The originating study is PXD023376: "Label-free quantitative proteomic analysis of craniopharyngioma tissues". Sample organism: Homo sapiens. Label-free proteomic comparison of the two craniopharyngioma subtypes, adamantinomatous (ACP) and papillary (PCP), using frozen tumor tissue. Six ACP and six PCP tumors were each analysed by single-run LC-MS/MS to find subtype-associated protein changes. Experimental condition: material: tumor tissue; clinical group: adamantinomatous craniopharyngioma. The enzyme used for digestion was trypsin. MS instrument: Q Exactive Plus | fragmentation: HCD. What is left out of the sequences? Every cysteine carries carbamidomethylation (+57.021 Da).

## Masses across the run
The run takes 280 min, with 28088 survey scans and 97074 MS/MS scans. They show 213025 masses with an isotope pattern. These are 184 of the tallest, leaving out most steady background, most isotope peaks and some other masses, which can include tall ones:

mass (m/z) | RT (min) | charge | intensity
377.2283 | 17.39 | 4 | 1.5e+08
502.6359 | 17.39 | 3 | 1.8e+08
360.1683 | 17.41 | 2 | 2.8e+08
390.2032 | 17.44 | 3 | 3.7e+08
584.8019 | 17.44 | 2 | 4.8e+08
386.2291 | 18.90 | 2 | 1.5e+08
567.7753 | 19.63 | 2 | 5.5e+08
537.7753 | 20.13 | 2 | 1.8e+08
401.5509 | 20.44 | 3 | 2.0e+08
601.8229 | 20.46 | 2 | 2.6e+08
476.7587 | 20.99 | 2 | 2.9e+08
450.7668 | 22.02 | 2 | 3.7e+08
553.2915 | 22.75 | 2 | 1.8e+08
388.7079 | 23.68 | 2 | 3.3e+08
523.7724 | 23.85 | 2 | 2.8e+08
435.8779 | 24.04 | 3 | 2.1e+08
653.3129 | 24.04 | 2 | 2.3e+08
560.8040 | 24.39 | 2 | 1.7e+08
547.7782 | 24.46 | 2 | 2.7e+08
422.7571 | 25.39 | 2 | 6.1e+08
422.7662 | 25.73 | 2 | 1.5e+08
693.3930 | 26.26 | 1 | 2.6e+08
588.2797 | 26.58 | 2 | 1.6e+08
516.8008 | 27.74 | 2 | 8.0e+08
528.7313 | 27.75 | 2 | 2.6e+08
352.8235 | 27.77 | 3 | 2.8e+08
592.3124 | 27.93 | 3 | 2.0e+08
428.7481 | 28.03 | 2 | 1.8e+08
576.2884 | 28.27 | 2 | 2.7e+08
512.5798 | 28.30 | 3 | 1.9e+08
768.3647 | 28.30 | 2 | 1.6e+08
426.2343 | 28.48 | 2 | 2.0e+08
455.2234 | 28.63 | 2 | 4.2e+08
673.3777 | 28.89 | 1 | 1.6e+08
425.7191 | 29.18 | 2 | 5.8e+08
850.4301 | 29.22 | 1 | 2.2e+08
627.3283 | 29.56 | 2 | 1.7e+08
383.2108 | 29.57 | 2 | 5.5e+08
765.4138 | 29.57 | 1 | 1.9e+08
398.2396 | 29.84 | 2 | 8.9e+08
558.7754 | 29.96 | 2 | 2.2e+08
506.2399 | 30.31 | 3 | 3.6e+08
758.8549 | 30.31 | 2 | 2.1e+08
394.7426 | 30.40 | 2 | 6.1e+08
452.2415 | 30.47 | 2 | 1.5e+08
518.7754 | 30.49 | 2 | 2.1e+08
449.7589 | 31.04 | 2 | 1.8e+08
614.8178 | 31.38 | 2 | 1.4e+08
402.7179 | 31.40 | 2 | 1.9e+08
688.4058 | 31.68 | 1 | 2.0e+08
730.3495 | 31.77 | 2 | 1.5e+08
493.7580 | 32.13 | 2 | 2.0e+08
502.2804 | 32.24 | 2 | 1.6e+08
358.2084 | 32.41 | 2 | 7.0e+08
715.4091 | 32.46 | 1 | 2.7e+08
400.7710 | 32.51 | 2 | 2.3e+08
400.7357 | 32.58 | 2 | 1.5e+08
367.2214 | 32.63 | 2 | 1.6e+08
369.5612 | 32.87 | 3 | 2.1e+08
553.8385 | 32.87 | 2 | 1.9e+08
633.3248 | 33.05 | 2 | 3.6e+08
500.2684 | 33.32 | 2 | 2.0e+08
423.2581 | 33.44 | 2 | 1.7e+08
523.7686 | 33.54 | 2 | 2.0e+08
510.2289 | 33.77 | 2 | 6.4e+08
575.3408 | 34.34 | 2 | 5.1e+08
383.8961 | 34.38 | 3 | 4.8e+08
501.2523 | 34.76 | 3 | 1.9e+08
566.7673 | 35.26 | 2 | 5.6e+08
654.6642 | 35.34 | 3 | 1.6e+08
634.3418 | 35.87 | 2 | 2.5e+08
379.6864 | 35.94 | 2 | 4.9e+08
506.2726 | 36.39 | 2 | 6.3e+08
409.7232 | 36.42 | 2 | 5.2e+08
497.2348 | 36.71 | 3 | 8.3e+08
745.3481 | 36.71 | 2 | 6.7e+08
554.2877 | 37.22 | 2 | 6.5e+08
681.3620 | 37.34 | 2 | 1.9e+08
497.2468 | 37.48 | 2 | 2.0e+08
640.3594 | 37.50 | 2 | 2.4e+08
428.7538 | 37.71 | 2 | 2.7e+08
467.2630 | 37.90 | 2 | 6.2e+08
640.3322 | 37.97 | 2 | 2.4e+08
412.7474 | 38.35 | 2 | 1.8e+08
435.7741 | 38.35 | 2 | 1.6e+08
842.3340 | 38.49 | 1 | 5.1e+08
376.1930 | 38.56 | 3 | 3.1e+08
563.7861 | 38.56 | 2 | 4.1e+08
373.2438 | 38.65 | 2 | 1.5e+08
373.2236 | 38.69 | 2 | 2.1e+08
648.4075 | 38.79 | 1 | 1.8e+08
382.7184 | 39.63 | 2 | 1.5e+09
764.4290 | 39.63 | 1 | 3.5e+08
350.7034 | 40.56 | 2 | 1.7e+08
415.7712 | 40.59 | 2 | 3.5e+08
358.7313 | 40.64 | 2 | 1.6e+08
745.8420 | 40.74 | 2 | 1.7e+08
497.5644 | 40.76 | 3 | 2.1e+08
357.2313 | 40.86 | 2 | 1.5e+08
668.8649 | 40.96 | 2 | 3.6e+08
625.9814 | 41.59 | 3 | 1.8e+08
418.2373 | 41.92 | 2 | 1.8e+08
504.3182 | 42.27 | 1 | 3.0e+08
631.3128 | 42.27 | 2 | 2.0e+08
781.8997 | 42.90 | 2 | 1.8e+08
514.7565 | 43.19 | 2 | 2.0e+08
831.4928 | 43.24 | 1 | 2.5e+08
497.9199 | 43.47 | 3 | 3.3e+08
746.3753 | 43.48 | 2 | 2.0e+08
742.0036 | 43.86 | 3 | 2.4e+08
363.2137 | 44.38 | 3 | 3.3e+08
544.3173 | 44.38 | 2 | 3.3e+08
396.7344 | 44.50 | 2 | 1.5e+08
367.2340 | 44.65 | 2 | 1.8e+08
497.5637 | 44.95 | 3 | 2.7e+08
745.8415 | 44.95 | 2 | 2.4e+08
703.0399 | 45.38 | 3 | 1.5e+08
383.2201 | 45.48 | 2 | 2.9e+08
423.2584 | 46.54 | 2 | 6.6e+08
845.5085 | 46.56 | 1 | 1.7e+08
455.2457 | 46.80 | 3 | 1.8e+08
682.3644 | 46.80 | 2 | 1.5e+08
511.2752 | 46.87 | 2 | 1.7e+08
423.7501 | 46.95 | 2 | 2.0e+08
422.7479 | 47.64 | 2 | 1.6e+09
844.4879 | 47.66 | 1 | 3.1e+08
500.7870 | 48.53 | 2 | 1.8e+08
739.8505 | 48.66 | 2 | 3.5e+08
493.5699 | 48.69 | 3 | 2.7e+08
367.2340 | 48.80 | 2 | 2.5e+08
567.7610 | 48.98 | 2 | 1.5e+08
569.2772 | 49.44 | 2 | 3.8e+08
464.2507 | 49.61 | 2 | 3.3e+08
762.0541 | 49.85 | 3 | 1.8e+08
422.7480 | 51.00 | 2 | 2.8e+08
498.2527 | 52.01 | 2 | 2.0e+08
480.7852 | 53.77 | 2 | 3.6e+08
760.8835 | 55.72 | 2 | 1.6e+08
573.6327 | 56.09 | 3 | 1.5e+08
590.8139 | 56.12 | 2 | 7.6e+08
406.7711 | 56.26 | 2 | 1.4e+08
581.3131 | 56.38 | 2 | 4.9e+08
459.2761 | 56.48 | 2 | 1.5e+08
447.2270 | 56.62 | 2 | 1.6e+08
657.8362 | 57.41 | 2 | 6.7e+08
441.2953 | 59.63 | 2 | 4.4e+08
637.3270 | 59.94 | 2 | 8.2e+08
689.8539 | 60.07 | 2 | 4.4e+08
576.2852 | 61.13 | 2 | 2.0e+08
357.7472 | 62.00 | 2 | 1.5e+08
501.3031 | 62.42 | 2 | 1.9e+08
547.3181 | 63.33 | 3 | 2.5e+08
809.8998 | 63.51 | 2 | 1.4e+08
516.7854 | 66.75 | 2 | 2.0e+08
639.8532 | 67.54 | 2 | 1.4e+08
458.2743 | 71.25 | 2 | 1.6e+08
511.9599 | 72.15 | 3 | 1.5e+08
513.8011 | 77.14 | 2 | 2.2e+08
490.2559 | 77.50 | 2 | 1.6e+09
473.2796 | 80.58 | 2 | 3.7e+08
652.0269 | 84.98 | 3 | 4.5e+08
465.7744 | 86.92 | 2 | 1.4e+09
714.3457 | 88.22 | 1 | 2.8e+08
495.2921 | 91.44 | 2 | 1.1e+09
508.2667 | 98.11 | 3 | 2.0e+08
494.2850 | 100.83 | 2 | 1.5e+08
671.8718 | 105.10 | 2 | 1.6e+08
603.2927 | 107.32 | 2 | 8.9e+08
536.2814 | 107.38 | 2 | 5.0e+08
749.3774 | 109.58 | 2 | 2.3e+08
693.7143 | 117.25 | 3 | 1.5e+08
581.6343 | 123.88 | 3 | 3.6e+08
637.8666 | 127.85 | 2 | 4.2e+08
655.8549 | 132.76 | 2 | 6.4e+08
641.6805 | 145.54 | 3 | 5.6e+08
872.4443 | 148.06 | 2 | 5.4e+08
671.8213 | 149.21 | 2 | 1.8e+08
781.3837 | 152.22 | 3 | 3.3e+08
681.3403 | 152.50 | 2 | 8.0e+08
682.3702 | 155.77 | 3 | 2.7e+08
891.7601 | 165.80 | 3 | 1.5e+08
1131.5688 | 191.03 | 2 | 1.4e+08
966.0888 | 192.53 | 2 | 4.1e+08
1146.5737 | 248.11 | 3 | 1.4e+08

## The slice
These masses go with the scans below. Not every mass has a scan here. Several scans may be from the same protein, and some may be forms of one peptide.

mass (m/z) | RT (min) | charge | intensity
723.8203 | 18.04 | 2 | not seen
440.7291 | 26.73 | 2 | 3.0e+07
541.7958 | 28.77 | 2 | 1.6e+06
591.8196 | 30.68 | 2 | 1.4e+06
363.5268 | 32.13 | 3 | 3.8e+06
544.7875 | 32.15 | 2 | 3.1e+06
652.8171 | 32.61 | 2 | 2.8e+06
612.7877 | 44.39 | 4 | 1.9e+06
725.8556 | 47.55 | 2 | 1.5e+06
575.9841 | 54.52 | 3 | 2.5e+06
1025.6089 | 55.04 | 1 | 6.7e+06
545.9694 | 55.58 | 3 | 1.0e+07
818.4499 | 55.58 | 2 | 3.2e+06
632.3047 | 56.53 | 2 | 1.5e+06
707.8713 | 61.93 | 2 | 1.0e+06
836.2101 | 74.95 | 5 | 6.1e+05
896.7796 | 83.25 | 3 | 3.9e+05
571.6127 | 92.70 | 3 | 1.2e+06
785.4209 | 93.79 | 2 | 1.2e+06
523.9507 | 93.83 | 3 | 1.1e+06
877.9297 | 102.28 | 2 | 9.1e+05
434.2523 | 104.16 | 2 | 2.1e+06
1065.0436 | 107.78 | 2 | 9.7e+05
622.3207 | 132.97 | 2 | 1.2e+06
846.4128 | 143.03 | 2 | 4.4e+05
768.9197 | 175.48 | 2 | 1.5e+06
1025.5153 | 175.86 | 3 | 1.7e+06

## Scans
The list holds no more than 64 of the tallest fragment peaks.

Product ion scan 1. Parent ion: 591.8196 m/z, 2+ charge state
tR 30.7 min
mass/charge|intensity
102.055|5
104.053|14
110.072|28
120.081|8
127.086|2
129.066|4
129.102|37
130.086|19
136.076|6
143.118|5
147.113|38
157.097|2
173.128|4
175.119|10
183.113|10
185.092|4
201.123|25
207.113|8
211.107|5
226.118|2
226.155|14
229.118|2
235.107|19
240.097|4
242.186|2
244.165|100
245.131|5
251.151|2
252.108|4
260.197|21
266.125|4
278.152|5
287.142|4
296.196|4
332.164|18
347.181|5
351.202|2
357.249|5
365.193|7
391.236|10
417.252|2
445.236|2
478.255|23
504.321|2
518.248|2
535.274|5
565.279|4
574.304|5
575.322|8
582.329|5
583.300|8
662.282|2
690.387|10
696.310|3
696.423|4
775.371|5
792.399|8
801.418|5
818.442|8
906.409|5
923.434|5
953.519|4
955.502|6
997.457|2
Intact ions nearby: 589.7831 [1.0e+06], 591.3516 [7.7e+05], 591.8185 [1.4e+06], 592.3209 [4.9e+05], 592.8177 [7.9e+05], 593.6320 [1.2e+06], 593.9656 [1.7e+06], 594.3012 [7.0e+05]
Fragment ions: 147.113: y1, 260.197: y2, 391.236: y3, 504.321: y4, 690.387: y6, 818.442: y7, 955.502: y8, 478.255: y8(2+), 535.274: y9(2+), 365.193: b3, 792.399: b7, 923.434: b8, 129.102: y1-H2O, 130.086: y1-NH3, 242.186: y2-H2O, 801.418: y7-NH3, 211.107: b2-NH3, 347.181: b3-H2O, 662.282: b6-NH3, 775.371: b7-NH3, 906.409: b8-NH3, 583.300: prec-NH3(2+), 102.055: imm. E, 104.053: imm. M, 110.072: imm. H
Match: LNHQGELMLK
Chance of being right: 99%

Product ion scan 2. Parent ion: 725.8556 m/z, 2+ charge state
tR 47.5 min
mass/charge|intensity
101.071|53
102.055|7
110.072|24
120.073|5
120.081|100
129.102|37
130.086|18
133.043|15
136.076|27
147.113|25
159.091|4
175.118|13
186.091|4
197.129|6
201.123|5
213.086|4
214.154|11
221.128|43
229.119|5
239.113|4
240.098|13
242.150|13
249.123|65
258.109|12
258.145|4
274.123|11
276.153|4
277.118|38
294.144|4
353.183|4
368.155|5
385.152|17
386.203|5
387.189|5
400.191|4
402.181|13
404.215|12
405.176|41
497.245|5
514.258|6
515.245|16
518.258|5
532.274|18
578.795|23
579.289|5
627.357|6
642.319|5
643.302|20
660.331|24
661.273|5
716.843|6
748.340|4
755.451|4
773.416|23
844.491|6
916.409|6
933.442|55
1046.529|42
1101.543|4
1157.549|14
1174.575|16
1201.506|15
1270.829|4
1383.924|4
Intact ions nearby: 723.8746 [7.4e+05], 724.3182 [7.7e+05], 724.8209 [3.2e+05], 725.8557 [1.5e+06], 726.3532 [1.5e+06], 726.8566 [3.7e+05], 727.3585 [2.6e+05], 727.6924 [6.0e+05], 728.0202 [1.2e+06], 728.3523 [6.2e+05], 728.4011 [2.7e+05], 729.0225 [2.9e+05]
Fragment ions: 147.113: y1, 276.153: y2, 404.215: y3, 532.274: y4, 660.331: y5, 773.416: y6, 933.442: y7, 1046.529: y8, 1174.575: y9, 277.118: b2, 405.176: b3, 518.258: b4, 129.102: y1-H2O, 130.086: y1-NH3, 258.145: y2-H2O, 386.203: y3-H2O, 387.189: y3-NH3, 514.258: y4-H2O, 515.245: y4-NH3, 642.319: y5-H2O, 643.302: y5-NH3, 916.409: y7-NH3, 578.795: y9-H2O(2+), 579.289: y9-NH3(2+), 661.273: b5-NH3, 1157.549: b9-H2O, 249.123: a2, 716.843: prec-H2O(2+), 214.154: internal QL-CO, 240.098: internal EQ-H2O, 242.150: internal QL, 258.109: internal EQ, 274.123: internal LC, 402.181: internal QLC, 101.071: imm. Q, 102.055: imm. E, 120.081: imm. F, 133.043: imm. C(cam)
Match: FEQLCLQQQEK
Chance of being right: 99%

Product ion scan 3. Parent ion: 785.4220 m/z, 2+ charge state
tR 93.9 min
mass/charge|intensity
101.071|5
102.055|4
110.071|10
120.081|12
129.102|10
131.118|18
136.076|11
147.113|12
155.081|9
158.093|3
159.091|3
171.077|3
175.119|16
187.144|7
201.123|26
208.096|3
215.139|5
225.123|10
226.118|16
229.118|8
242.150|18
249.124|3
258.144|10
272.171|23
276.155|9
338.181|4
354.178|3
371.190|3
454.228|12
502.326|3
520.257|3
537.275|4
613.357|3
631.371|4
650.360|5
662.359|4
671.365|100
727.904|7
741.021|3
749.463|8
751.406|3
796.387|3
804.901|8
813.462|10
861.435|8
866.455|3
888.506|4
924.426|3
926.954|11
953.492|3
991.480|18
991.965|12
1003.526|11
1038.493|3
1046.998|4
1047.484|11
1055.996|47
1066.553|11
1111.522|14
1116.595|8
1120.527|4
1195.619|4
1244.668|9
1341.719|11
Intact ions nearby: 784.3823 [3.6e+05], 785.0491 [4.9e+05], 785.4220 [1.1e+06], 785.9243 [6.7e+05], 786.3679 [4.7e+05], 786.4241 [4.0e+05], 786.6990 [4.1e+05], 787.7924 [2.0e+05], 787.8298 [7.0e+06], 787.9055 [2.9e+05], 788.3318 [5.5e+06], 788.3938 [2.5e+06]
Fragment ions: 147.113: y1, 276.155: y2, 502.326: y4, 631.371: y5, 888.506: y7, 1003.526: y8, 1116.595: y9, 1244.668: y11, 1341.719: y12, 671.365: y12(2+), 727.904: y13(2+), 229.118: b2, 454.228: b5, 129.102: y1-H2O, 258.144: y2-H2O, 613.357: y5-H2O, 662.359: y12-H2O(2+), 201.123: a2, 226.118: internal PGA, 242.150: internal GAL, 102.055: imm. E
Match: DLPGALDEKELIEK
Chance of being right: 99%

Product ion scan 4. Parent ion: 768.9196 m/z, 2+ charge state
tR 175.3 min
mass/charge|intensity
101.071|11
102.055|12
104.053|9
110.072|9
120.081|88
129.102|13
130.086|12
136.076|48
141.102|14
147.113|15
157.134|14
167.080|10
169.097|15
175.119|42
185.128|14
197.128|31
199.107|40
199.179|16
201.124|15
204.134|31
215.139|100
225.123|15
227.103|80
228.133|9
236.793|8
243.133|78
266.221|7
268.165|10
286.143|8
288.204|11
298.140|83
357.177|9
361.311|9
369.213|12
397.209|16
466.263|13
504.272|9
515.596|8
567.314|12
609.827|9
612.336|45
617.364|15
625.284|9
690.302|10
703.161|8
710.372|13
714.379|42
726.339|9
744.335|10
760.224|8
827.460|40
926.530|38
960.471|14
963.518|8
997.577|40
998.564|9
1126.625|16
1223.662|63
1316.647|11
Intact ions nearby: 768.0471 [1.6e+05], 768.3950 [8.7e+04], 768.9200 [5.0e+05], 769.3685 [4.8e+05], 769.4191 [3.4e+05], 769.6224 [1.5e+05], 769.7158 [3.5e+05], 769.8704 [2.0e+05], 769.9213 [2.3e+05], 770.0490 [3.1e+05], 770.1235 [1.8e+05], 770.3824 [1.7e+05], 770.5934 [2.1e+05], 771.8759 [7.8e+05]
Fragment ions: 147.113: y1, 204.134: y2, 466.263: y4, 567.314: y5, 714.379: y6, 827.460: y7, 926.530: y8, 997.577: y9, 1126.625: y10, 1223.662: y11, 612.336: y11(2+), 243.133: b2, 710.372: b7, 129.102: y1-H2O, 130.086: y1-NH3, 225.123: b2-H2O, 102.055: a1, 215.139: a2, 141.102: internal AP-CO, 157.134: internal LA-CO, 169.097: internal AP, 185.128: internal LA, 199.107: internal PE-CO, 227.103: internal PE, 298.140: internal APE, 397.209: internal PEAV, 120.081: imm. F, 136.076: imm. Y
Match: ELAPEAVLFTYVGK
Chance of being right: 99%

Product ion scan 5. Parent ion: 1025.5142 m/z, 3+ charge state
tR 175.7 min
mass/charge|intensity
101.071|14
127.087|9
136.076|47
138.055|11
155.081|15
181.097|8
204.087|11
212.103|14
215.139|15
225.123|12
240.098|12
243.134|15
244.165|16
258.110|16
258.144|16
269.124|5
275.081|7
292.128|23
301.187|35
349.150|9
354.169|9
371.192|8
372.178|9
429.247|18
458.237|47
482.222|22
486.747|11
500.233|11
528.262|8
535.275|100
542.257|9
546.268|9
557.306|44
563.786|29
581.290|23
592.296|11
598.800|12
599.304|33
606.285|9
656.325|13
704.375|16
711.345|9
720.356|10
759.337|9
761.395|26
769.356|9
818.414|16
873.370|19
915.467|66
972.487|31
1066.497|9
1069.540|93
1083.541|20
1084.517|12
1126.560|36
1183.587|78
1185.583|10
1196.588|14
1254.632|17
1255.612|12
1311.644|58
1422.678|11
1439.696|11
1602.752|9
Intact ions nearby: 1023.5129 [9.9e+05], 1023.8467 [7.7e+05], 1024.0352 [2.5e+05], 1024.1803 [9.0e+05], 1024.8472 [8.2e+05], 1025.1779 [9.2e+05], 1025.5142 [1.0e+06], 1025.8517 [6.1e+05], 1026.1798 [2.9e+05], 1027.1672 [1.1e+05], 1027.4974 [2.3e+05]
Fragment ions: none
Match: no reliable match

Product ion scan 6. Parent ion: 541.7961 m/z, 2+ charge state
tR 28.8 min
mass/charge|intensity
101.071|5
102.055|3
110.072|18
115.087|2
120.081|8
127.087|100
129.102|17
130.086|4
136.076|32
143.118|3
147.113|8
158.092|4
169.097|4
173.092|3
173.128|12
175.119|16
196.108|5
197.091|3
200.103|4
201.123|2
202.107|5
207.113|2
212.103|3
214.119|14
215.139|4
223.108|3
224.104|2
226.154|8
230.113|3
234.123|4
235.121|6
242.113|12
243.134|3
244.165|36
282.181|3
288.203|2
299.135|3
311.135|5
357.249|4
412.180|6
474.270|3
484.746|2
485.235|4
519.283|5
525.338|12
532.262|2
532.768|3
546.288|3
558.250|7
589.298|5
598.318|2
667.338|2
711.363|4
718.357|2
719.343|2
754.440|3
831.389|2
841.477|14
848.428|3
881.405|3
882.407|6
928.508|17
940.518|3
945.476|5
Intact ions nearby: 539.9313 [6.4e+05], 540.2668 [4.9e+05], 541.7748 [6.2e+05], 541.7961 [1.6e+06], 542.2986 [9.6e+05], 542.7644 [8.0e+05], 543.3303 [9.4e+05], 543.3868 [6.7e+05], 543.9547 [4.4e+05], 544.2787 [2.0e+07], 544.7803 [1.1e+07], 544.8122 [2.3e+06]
Fragment ions: 147.113: y1, 244.165: y2, 357.249: y3, 525.338: y5, 754.440: y7, 841.477: y8, 928.508: y9, 242.113: b3, 558.250: b6, 129.102: y1-H2O, 130.086: y1-NH3, 226.154: y2-H2O, 224.104: b3-H2O, 311.135: b4-H2O, 412.180: b5-H2O, 127.087: a2, 214.119: a3, 169.097: internal PA, 212.103: internal TQ-H2O, 230.113: internal TQ, 282.181: internal PAL, 101.071: imm. Q
Match: GPSSTQPALPK
Chance of being right: 99%

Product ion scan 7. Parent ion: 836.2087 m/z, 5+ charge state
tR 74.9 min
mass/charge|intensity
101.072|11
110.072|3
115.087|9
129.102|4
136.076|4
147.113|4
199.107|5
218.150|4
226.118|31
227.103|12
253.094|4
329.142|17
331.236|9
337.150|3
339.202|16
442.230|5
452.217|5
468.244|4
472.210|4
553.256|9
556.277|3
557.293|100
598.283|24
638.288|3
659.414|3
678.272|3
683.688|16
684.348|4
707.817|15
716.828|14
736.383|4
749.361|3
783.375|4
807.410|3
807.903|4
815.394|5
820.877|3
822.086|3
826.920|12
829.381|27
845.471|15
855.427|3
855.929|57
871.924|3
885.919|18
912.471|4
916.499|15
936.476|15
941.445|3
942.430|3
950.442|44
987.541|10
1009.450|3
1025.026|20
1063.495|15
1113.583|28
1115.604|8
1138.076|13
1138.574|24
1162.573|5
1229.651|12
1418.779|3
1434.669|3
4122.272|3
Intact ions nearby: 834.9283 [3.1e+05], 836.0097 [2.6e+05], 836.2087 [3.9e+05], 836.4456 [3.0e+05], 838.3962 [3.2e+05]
Fragment ions: 1113.583: y10, 557.293: y10(2+), 807.410: y15(2+), 855.929: y16(2+), 912.471: y17(2+), 1025.026: y19(2+), 683.688: y19(3+), 1138.076: y21(2+), 1009.450: b8, 337.150: b8(3+), 716.828: b13(2+), 829.381: b15(2+), 553.256: b15(3+), 885.919: b16(2+), 950.442: b17(2+), 1063.495: b19(2+), 707.817: b13-H2O(2+), 820.877: b15-NH3(2+), 941.445: b17-H2O(2+), 199.107: internal PE-CO, 226.118: internal PQ, 227.103: internal PE, 253.094: internal DH, 339.202: internal PQL, 452.217: internal PEPQ, 468.244: internal PQLE, 598.283: internal PSGQLD, 101.072: imm. Q, 110.072: imm. H, 136.076: imm. Y, 1138.574: y21(2+) 13C
Match: RCPEHLTDHGAASPQLEPEPQIPSGQLDPGPRPPSYSR picked at isotope +3
Chance of being right: 90%

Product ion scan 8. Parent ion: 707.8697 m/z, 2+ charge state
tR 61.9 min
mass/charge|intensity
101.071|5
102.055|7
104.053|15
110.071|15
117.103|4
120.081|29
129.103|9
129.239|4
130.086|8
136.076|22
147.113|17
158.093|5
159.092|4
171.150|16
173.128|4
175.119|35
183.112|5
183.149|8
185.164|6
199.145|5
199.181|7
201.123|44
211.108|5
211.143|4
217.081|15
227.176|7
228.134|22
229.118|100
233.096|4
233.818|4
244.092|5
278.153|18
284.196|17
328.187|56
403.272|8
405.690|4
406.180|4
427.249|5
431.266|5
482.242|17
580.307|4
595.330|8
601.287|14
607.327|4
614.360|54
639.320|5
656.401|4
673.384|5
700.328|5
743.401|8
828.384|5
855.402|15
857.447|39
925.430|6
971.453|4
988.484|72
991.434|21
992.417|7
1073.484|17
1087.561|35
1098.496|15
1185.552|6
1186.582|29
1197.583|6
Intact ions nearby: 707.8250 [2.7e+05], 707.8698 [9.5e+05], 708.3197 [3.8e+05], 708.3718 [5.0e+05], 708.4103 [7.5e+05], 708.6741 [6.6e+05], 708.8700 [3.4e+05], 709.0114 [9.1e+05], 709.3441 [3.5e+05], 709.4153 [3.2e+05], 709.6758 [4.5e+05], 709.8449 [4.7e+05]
Fragment ions: 175.119: y1, 614.360: y5, 743.401: y6, 857.447: y7, 988.484: y8, 1087.561: y9, 229.118: b2, 328.187: b3, 427.249: b4, 158.093: y1-NH3, 971.453: y8-NH3, 211.108: b2-H2O, 201.123: a2, 171.150: internal VV-CO, 183.149: internal PI-CO, 199.145: internal VV, 211.143: internal PI, 244.092: internal NE, 101.071: imm. Q, 102.055: imm. E, 104.053: imm. M
Match: VEVVMNEPITQR
Chance of being right: 99%

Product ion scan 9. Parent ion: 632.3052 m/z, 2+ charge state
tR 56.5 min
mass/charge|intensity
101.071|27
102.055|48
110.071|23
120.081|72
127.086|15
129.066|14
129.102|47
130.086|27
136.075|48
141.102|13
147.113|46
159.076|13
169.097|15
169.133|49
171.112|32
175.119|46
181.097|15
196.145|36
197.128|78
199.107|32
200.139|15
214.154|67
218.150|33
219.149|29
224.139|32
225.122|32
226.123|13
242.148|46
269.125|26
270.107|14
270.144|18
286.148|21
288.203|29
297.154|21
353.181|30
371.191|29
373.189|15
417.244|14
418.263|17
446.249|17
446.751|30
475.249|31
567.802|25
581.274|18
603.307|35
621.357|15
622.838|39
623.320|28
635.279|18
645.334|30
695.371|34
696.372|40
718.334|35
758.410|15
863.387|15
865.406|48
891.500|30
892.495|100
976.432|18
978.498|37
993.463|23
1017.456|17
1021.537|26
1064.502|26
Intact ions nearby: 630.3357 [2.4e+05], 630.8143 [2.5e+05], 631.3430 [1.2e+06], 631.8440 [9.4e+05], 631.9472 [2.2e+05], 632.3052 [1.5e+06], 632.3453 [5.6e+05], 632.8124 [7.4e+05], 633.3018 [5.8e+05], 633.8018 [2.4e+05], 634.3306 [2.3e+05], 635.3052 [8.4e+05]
Fragment ions: 147.113: y1, 475.249: y5, 635.279: y6, 863.387: y8, 1017.456: y10, 129.102: y1-H2O, 130.086: y1-NH3, 219.149: a2, 120.081: imm. F
Match: VFGPDLCPGSSK
Chance of being right: 90%

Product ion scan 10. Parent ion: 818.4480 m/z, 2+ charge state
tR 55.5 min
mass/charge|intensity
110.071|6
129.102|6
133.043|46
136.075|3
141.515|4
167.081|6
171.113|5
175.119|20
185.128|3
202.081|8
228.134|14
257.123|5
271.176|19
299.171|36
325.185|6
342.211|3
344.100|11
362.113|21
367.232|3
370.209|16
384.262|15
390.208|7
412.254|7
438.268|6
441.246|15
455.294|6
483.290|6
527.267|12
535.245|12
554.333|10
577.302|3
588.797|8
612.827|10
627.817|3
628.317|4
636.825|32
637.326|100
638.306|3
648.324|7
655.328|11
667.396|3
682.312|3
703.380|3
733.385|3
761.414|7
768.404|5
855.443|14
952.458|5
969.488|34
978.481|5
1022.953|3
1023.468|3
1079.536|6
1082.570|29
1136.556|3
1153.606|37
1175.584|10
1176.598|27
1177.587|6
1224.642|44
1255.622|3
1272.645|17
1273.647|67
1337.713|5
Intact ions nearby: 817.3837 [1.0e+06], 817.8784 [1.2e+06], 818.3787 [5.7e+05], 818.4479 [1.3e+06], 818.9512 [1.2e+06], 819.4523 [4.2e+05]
Fragment ions: 175.119: y1, 390.208: y3, 527.267: y4, 655.328: y5, 768.404: y6, 855.443: y7, 969.488: y8, 1082.570: y9, 1153.606: y10, 577.302: y10(2+), 1224.642: y11, 612.827: y11(2+), 1337.713: y12, 733.385: y14(2+), 171.113: b2, 228.134: b3, 299.171: b4, 412.254: b5, 483.290: b6, 554.333: b7, 637.326: y5-H2O, 638.306: y5-NH3, 952.458: y8-NH3, 271.176: a4, 384.262: a5, 455.294: a6, 185.128: internal AI, 370.209: internal AAIN, 110.071: imm. H
Match: LGGAIAAINSIQHNTR
Chance of being right: 99%
Probable co-eluting peptide: NSCPPTSELLGTSDR, charge 2, m/z 817.38; its peaks: 202.081: b2, 362.113: b3, 535.245: y5, 761.414: y7, 1175.584: y11, 1272.645: y12

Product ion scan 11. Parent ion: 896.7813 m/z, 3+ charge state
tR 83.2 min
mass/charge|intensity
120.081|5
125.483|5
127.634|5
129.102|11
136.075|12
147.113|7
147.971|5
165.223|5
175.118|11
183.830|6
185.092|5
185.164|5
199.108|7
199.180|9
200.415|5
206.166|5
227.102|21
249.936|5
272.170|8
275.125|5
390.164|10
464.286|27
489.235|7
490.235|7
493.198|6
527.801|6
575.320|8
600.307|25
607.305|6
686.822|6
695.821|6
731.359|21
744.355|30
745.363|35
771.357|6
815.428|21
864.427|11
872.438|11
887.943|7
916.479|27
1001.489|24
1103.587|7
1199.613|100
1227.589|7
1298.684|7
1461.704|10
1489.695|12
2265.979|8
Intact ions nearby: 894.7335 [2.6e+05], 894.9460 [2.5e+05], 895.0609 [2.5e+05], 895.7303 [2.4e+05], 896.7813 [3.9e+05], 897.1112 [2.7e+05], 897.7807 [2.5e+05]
Fragment ions: 175.118: y1, 815.428: y9, 916.479: y10, 1199.613: y12, 600.307: y12(2+), 1298.684: y13, 744.355: b6, 872.438: b7, 1001.489: b8, 1227.589: b10, 695.821: b11(2+), 1489.695: b12, 745.363: b12(2+), 686.822: b11-H2O(2+), 199.108: internal EP-CO, 227.102: internal EP, 390.164: internal PEY, 489.235: internal PEYV, 136.075: imm. Y
Match: REESLEKEPEYVPWTATSGPGGIR
Chance of being right: 90%

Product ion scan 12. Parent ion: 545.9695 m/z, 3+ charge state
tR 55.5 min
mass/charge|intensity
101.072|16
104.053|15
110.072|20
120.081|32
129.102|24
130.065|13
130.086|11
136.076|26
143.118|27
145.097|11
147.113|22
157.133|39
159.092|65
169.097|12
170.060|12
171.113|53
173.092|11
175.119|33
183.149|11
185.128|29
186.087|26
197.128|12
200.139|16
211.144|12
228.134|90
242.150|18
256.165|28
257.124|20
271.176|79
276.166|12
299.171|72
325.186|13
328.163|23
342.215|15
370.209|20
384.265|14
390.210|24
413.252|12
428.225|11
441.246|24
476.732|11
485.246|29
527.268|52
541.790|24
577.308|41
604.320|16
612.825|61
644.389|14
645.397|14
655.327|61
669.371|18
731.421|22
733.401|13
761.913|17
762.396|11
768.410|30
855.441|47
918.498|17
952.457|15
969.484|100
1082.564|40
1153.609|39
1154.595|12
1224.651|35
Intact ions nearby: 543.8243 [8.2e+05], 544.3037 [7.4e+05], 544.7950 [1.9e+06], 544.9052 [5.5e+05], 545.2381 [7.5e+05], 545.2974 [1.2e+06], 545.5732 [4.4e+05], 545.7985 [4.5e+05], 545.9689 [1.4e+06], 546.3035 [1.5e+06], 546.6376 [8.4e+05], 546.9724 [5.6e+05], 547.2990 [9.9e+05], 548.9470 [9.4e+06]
Same neutral mass as scan 10, in a different charge state and at about the same time. Shared peaks include that scan's y7, y8, y9, y10, y10(2+), y11, y11(2+) and y14(2+).
Fragment ions: 175.119: y1, 276.166: y2, 390.210: y3, 527.268: y4, 655.327: y5, 328.163: y5(2+), 768.410: y6, 855.441: y7, 428.225: y7(2+), 969.484: y8, 485.246: y8(2+), 1082.564: y9, 541.790: y9(2+), 1153.609: y10, 577.308: y10(2+), 1224.651: y11, 612.825: y11(2+), 669.371: y12(2+), 733.401: y14(2+), 761.913: y15(2+), 171.113: b2, 228.134: b3, 299.171: b4, 952.457: y8-NH3, 476.732: y8-NH3(2+), 143.118: a2, 200.139: a3, 271.176: a4, 157.133: internal AI-CO, 185.128: internal AI, 186.087: internal GGA, 242.150: internal IQ, 256.165: internal AIA, 370.209: internal AAIN, 101.072: imm. Q, 110.072: imm. H
Match: LGGAIAAINSIQHNTR
Chance of being right: 99%

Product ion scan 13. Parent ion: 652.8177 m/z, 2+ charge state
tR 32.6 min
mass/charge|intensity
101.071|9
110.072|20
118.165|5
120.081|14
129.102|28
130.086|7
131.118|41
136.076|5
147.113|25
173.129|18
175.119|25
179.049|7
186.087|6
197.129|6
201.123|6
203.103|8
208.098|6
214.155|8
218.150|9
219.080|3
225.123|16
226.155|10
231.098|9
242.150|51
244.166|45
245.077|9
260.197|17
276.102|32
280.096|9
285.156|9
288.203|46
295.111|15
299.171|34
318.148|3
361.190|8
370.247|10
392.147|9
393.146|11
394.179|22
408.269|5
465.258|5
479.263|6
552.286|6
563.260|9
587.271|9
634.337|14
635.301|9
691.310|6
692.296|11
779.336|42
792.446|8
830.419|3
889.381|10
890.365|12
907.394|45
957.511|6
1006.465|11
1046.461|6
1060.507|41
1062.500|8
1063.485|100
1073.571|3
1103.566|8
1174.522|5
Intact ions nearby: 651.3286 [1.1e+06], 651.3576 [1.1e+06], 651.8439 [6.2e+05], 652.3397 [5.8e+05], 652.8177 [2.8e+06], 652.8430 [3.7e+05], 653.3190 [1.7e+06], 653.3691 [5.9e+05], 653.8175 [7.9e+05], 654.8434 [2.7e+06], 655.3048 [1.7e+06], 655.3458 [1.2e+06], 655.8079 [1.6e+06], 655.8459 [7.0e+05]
Fragment ions: 175.119: y1, 288.203: y2, 563.260: y4, 779.336: y6, 907.394: y7, 1006.465: y8, 1063.485: y9, 242.150: b2, 299.171: b3, 889.381: y7-H2O, 890.365: y7-NH3, 1046.461: y9-NH3, 1174.522: y10-NH3, 587.271: y10-H2O(2+), 225.123: b2-NH3, 214.155: a2, 186.087: internal QG, 285.156: internal QGV, 101.071: imm. Q
Match: LQGVQSECDLR
Chance of being right: 99%

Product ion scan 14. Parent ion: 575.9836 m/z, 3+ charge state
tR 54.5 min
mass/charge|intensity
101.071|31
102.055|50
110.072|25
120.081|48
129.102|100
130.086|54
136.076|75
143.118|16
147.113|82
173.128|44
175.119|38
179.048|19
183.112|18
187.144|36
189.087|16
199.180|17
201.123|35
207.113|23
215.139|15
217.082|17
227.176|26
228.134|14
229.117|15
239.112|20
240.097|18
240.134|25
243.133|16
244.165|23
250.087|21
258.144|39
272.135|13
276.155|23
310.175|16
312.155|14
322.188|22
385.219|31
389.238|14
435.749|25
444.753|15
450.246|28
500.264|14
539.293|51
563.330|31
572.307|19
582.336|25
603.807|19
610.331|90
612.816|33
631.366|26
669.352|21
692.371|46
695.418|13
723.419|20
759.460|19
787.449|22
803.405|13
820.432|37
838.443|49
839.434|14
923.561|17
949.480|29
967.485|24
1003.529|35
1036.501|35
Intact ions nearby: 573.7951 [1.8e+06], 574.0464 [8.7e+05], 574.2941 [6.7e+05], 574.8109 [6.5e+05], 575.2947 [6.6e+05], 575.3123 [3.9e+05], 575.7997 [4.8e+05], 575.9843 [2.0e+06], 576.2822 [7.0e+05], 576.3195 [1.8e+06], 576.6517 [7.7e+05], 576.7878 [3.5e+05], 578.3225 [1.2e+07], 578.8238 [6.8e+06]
Relative to scan 3, this peptide measures about 156.10 Da heavier. Recurring here: scan 3's y1, y2, y5 and y8. Moved by the same mass: that scan's b2 to 385.219 (b3 here), b5 to 610.331 (b6 here).
Fragment ions: 147.113: y1, 276.155: y2, 389.238: y3, 631.366: y5, 759.460: y6, 444.753: y7(2+), 1003.529: y8, 272.135: b2, 385.219: b3, 539.293: b5, 610.331: b6, 723.419: b7, 838.443: b8, 967.485: b9, 612.816: b11(2+), 669.352: b12(2+), 129.102: y1-H2O, 130.086: y1-NH3, 258.144: y2-H2O, 435.749: y7-H2O(2+), 820.432: b8-H2O, 949.480: b9-H2O, 603.807: b11-H2O(2+), 582.336: a6, 695.418: a7, 199.180: internal LI-CO, 201.123: internal DL-CO, 215.139: internal EL-CO, 227.176: internal LI, 229.117: internal DL, 243.133: internal EL, 102.055: imm. E
Match: RDLPGALDEKELIEK
Chance of being right: 99%

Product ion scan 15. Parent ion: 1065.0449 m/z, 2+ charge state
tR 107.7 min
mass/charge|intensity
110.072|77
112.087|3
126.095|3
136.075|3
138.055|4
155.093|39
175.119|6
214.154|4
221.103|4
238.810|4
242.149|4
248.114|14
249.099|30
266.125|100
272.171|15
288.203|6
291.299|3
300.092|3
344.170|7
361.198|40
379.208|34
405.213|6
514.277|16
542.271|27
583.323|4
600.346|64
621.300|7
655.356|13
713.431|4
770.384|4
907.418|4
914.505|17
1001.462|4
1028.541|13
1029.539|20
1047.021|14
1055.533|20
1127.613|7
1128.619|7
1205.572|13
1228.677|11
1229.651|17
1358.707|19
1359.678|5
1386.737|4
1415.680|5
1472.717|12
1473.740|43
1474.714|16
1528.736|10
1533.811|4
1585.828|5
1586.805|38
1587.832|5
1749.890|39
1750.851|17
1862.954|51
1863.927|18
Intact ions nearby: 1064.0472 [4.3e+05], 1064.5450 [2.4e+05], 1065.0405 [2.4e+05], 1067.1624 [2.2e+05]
Fragment ions: 175.119: y1, 1750.851: y13, 266.125: b2, 379.208: b3, 542.271: b4, 248.114: b2-H2O, 249.099: b2-NH3, 361.198: b3-H2O, 514.277: a4, 110.072: imm. H, 112.087: imm. R-NH3, 136.075: imm. Y
Match: QHLYRSIINFFVECFR
Chance of being right: 90%

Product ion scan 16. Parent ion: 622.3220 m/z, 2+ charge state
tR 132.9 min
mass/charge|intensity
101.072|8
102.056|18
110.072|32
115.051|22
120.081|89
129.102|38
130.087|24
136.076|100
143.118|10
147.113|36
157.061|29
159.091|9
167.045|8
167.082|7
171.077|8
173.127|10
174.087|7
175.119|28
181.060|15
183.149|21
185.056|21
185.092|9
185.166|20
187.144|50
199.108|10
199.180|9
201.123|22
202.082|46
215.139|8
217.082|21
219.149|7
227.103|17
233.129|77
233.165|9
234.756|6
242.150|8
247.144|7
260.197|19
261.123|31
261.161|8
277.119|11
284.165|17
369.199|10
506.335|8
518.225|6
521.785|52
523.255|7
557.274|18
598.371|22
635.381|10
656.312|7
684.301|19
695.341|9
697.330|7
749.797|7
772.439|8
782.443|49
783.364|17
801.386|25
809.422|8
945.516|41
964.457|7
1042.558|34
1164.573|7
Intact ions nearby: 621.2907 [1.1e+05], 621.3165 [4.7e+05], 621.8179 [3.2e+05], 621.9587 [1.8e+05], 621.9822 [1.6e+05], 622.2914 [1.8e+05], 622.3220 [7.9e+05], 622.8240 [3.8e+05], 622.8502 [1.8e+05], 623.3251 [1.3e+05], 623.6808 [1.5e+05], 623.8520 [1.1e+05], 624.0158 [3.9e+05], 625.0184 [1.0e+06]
Fragment ions: 147.113: y1, 260.197: y2, 506.335: y4, 635.381: y5, 782.443: y6, 945.516: y7, 1042.558: y8, 521.785: y8(2+), 202.082: b2, 129.102: y1-H2O, 130.087: y1-NH3, 185.056: b2-NH3, 174.087: a2, 219.149: internal FV-CO, 233.129: internal PY-CO, 247.144: internal FV, 261.123: internal PY, 277.119: internal FE, 523.255: internal FEFV, 684.301: internal PYFEF, 102.056: imm. E, 120.081: imm. F, 136.076: imm. Y
Match: SNPYFEFVLK
Chance of being right: 99%

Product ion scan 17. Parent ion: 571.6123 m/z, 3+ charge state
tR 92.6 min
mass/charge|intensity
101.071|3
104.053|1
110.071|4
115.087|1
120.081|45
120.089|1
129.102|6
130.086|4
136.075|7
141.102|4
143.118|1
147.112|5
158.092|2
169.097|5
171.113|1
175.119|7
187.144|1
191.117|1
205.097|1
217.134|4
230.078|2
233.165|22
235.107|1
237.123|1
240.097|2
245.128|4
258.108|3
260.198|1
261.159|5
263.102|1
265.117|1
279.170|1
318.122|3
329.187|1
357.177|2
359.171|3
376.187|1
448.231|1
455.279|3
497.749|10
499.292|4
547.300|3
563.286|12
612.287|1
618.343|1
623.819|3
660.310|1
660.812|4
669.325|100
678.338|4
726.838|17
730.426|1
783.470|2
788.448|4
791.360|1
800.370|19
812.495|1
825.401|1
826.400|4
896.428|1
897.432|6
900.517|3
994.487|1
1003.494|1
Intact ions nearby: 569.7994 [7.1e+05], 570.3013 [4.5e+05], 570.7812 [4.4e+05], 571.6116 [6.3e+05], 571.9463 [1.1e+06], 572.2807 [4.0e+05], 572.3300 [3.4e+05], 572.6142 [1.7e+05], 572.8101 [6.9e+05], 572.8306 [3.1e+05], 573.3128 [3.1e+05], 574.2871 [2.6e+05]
Fragment ions: 175.119: y1, 448.231: y3, 547.300: y4, 678.338: y5, 563.286: y8(2+), 669.325: y10(2+), 726.838: y11(2+), 800.370: y12(2+), 261.159: b2, 376.187: b3, 158.092: y1-NH3, 318.122: y2-NH3, 612.287: y9-NH3(2+), 660.812: y10-NH3(2+), 791.360: y12-H2O(2+), 233.165: a2, 235.107: internal FD-CO, 263.102: internal FD, 660.310: internal PDRYQ, 101.071: imm. Q, 104.053: imm. M, 120.081: imm. F, 136.075: imm. Y
Match: IFDPDRYQMVICR
Chance of being right: 99%

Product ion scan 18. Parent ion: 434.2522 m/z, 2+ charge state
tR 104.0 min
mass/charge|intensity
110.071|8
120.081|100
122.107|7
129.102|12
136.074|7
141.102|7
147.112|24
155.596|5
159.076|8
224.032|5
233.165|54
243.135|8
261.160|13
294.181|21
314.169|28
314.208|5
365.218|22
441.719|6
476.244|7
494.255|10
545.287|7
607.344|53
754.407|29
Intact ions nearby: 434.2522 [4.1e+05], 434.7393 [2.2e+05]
Fragment ions: 147.112: y1, 294.181: y2, 365.218: y3, 494.255: y4, 607.344: y5, 754.407: y6, 261.160: b2, 129.102: y1-H2O, 476.244: y4-H2O, 233.165: a2, 243.135: internal LE, 314.169: internal LEA, 120.081: imm. F
Match: LFLEAFK
Chance of being right: 99%

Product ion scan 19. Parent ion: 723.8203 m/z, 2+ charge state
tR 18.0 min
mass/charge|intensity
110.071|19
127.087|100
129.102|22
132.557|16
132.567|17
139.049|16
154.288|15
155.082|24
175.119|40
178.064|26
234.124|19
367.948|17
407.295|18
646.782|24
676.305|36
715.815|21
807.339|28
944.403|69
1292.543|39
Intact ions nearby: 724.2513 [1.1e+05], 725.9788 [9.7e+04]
Fragment ions: 175.119: y1, 676.305: y6, 807.339: y7, 944.403: y8, 1292.543: y11, 646.782: y11(2+), 155.082: b2, 234.124: b3-H2O, 127.087: a2, 110.071: imm. H
Match: GPPNHHMGPMSER
Chance of being right: 90%

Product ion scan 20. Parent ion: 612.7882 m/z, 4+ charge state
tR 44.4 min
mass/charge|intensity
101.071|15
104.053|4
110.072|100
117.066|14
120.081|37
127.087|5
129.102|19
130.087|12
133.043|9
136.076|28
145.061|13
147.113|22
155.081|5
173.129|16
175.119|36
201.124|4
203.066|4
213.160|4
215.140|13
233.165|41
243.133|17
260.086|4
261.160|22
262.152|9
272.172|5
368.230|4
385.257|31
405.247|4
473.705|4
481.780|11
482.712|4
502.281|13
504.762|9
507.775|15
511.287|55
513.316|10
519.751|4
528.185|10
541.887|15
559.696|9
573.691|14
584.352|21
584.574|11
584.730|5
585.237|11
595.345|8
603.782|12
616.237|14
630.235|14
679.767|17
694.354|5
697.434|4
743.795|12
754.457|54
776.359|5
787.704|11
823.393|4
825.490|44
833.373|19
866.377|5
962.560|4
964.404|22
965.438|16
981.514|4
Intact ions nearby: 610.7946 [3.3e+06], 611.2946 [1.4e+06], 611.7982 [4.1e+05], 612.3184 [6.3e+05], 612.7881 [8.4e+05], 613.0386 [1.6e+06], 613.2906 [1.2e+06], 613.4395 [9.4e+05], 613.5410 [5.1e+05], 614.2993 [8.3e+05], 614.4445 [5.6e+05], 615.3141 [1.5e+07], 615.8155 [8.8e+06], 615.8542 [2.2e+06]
Fragment ions: 175.119: y1, 385.257: y3, 513.316: y4, 584.352: y5, 697.434: y6, 754.457: y7, 825.490: y8, 962.560: y9, 481.780: y9(2+), 595.345: y11(2+), 787.704: y20(3+), 145.061: b2, 260.086: b3, 573.691: b9(2+), 630.235: b10(2+), 679.767: b11(2+), 743.795: b12(2+), 541.887: b13(3+), 584.574: b15(3+), 368.230: y3-NH3, 117.066: a2, 213.160: internal IV, 101.071: imm. Q, 110.072: imm. H, 133.043: imm. C(cam), 136.076: imm. Y
Match: SGDEHHYCCIVQHAGLAQPLR
Chance of being right: 99%

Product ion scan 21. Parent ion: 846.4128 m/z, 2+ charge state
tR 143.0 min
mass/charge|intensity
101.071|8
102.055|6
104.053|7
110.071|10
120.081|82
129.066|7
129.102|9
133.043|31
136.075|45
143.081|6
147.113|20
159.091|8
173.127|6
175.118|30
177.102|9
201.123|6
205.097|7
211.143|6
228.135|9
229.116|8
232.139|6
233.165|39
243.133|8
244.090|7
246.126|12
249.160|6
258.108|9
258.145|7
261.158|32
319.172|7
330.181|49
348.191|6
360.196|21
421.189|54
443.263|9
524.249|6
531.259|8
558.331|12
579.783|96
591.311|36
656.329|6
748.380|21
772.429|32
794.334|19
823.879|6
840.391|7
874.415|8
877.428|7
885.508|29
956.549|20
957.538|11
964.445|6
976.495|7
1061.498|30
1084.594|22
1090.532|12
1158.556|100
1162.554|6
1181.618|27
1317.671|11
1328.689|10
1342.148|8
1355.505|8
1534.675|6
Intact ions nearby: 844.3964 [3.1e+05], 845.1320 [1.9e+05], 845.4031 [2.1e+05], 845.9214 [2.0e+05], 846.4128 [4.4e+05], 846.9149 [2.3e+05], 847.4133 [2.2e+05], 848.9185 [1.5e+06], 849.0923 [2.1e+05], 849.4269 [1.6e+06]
Fragment ions: 175.118: y1, 232.139: y2, 319.172: y3, 794.334: y7, 964.445: y9, 1061.498: y10, 531.259: y10(2+), 1158.556: y11, 579.783: y11(2+), 261.158: b2, 421.189: b3, 233.165: a2, 173.127: internal TV-CO, 201.123: internal TV, 211.143: internal LP, 120.081: imm. F, 133.043: imm. C(cam)
Match: FLCLPPGITVCDSGR
Chance of being right: 99%

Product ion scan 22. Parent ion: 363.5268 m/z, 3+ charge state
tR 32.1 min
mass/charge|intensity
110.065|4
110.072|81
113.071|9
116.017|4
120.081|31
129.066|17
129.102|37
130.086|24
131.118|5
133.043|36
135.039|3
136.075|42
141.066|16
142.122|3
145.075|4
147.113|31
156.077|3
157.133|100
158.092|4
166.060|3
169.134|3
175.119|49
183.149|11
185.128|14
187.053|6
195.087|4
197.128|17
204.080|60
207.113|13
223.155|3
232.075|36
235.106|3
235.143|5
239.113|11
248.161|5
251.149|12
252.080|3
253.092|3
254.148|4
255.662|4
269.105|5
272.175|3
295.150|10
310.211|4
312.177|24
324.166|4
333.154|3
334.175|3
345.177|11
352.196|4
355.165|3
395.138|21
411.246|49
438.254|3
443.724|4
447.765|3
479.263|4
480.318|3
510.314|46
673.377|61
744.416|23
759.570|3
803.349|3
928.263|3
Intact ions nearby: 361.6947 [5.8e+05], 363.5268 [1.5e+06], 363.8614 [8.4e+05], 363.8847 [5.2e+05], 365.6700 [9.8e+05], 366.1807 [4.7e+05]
Fragment ions: 175.119: y1, 312.177: y2, 411.246: y3, 510.314: y4, 255.662: y4(2+), 673.377: y5, 744.416: y6, 185.128: b2, 158.092: y1-NH3, 295.150: y2-NH3, 157.133: a2, 204.080: internal CA-CO, 207.113: internal AY-CO, 232.075: internal CA, 235.106: internal AY, 334.175: internal AYV, 395.138: internal CAY, 110.072: imm. H, 133.043: imm. C(cam), 136.075: imm. Y
Match: ALCAYVVHR
Chance of being right: 99%

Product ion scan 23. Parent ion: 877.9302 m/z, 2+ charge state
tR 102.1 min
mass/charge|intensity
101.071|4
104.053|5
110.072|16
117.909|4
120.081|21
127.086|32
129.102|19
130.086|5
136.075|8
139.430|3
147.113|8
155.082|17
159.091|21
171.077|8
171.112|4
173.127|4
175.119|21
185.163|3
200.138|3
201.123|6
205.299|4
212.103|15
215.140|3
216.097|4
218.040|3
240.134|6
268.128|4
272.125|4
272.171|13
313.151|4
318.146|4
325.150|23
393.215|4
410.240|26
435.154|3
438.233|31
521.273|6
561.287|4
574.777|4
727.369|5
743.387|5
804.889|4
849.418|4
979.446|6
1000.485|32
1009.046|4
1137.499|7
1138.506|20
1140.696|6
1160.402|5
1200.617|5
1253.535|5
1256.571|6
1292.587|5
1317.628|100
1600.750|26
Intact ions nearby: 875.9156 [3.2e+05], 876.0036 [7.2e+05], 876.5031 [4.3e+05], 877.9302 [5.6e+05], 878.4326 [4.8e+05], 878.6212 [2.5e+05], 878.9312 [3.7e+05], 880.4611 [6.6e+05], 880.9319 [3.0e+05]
Fragment ions: 175.119: y1, 743.387: y7, 1000.485: y10, 1317.628: y13, 849.418: y17(2+), 155.082: b2, 268.128: b3, 325.150: b4, 438.233: b5, 127.086: a2, 240.134: a3, 410.240: a5, 171.077: internal P(ox)G, 171.112: internal GL, 318.146: internal P(ox)GF, 104.053: imm. M, 120.081: imm. F
Match: GPP(ox)GLP(ox)GFP(ox)GSP(ox)GPMGIR
Chance of being right: 30%

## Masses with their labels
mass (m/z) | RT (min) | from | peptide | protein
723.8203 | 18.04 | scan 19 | GPPNHHMGPMSER | WDR33
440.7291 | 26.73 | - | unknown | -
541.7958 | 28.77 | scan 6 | GPSSTQPALPK | NDUFS7
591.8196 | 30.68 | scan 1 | LNHQGELMLK | MACF1
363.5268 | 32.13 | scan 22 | ALCAYVVHR | EMILIN3
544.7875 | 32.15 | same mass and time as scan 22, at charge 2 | ALCAYVVHR | EMILIN3
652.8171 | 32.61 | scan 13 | LQGVQSECDLR | EMILIN3
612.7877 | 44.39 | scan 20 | SGDEHHYCCIVQHAGLAQPLR | FCGRT
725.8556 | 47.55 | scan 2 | FEQLCLQQQEK | MACF1
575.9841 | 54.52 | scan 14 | RDLPGALDEKELIEK | ARL8A
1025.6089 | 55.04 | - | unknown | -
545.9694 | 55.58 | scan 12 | LGGAIAAINSIQHNTR | GLT8D1
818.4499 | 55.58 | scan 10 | LGGAIAAINSIQHNTR | GLT8D1
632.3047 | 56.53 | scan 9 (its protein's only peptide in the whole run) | VFGPDLCPGSSK | EVA1C (rests on one peptide)
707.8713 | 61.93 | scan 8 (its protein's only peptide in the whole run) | VEVVMNEPITQR | FREM1 (rests on one peptide)
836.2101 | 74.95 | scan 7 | RCPEHLTDHGAASPQLEPEPQIPSGQLDPGPRPPSYSR picked at isotope +3 | EMILIN3
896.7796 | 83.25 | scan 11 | REESLEKEPEYVPWTATSGPGGIR | NUP133
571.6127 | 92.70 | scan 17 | IFDPDRYQMVICR | EPM2AIP1
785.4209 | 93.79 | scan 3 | DLPGALDEKELIEK | ARL8A
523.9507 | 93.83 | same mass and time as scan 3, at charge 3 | DLPGALDEKELIEK | ARL8A
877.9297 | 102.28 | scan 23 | GPP(ox)GLP(ox)GFP(ox)GSP(ox)GPMGIR (only a guess) | COL4A3, if the peptide is right
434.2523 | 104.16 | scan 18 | LFLEAFK | FCGRT
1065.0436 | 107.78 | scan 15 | QHLYRSIINFFVECFR | DPP6
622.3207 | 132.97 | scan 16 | SNPYFEFVLK | NUP133
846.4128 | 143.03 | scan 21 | FLCLPPGITVCDSGR | VPS11
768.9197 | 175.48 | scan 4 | ELAPEAVLFTYVGK | FAAH
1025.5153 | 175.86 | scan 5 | unknown | -

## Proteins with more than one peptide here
- Scans 1 and 2: 2 peptides of Microtubule-actin cross-linking factor 1, isoforms 1/2/3/4/5 (MACF1, Q9UPN3). These scans cover residues 4202-4212 and 6173-6182 of its 7388 residues.
- Scans 3 and 14: 2 peptides of ADP-ribosylation factor-like protein 8A (ARL8A, Q96BM9). These scans cover residues 132-146 of its 186 residues.
- Scans 7, 13 and 22: 3 peptides of EMILIN-3 (EMILIN3, Q9NT22). These scans cover residues 57-65, 128-165 and 323-333 of its 766 residues.
- Scans 11 and 16: 2 peptides of Nuclear pore complex protein Nup133 (NUP133, Q8WUM0). These scans cover residues 752-775 and 1136-1145 of its 1156 residues.
- Scans 18 and 20: 2 peptides of IgG receptor FcRn large subunit p51 (FCGRT, P55899). These scans cover residues 97-103 and 267-287 of its 365 residues.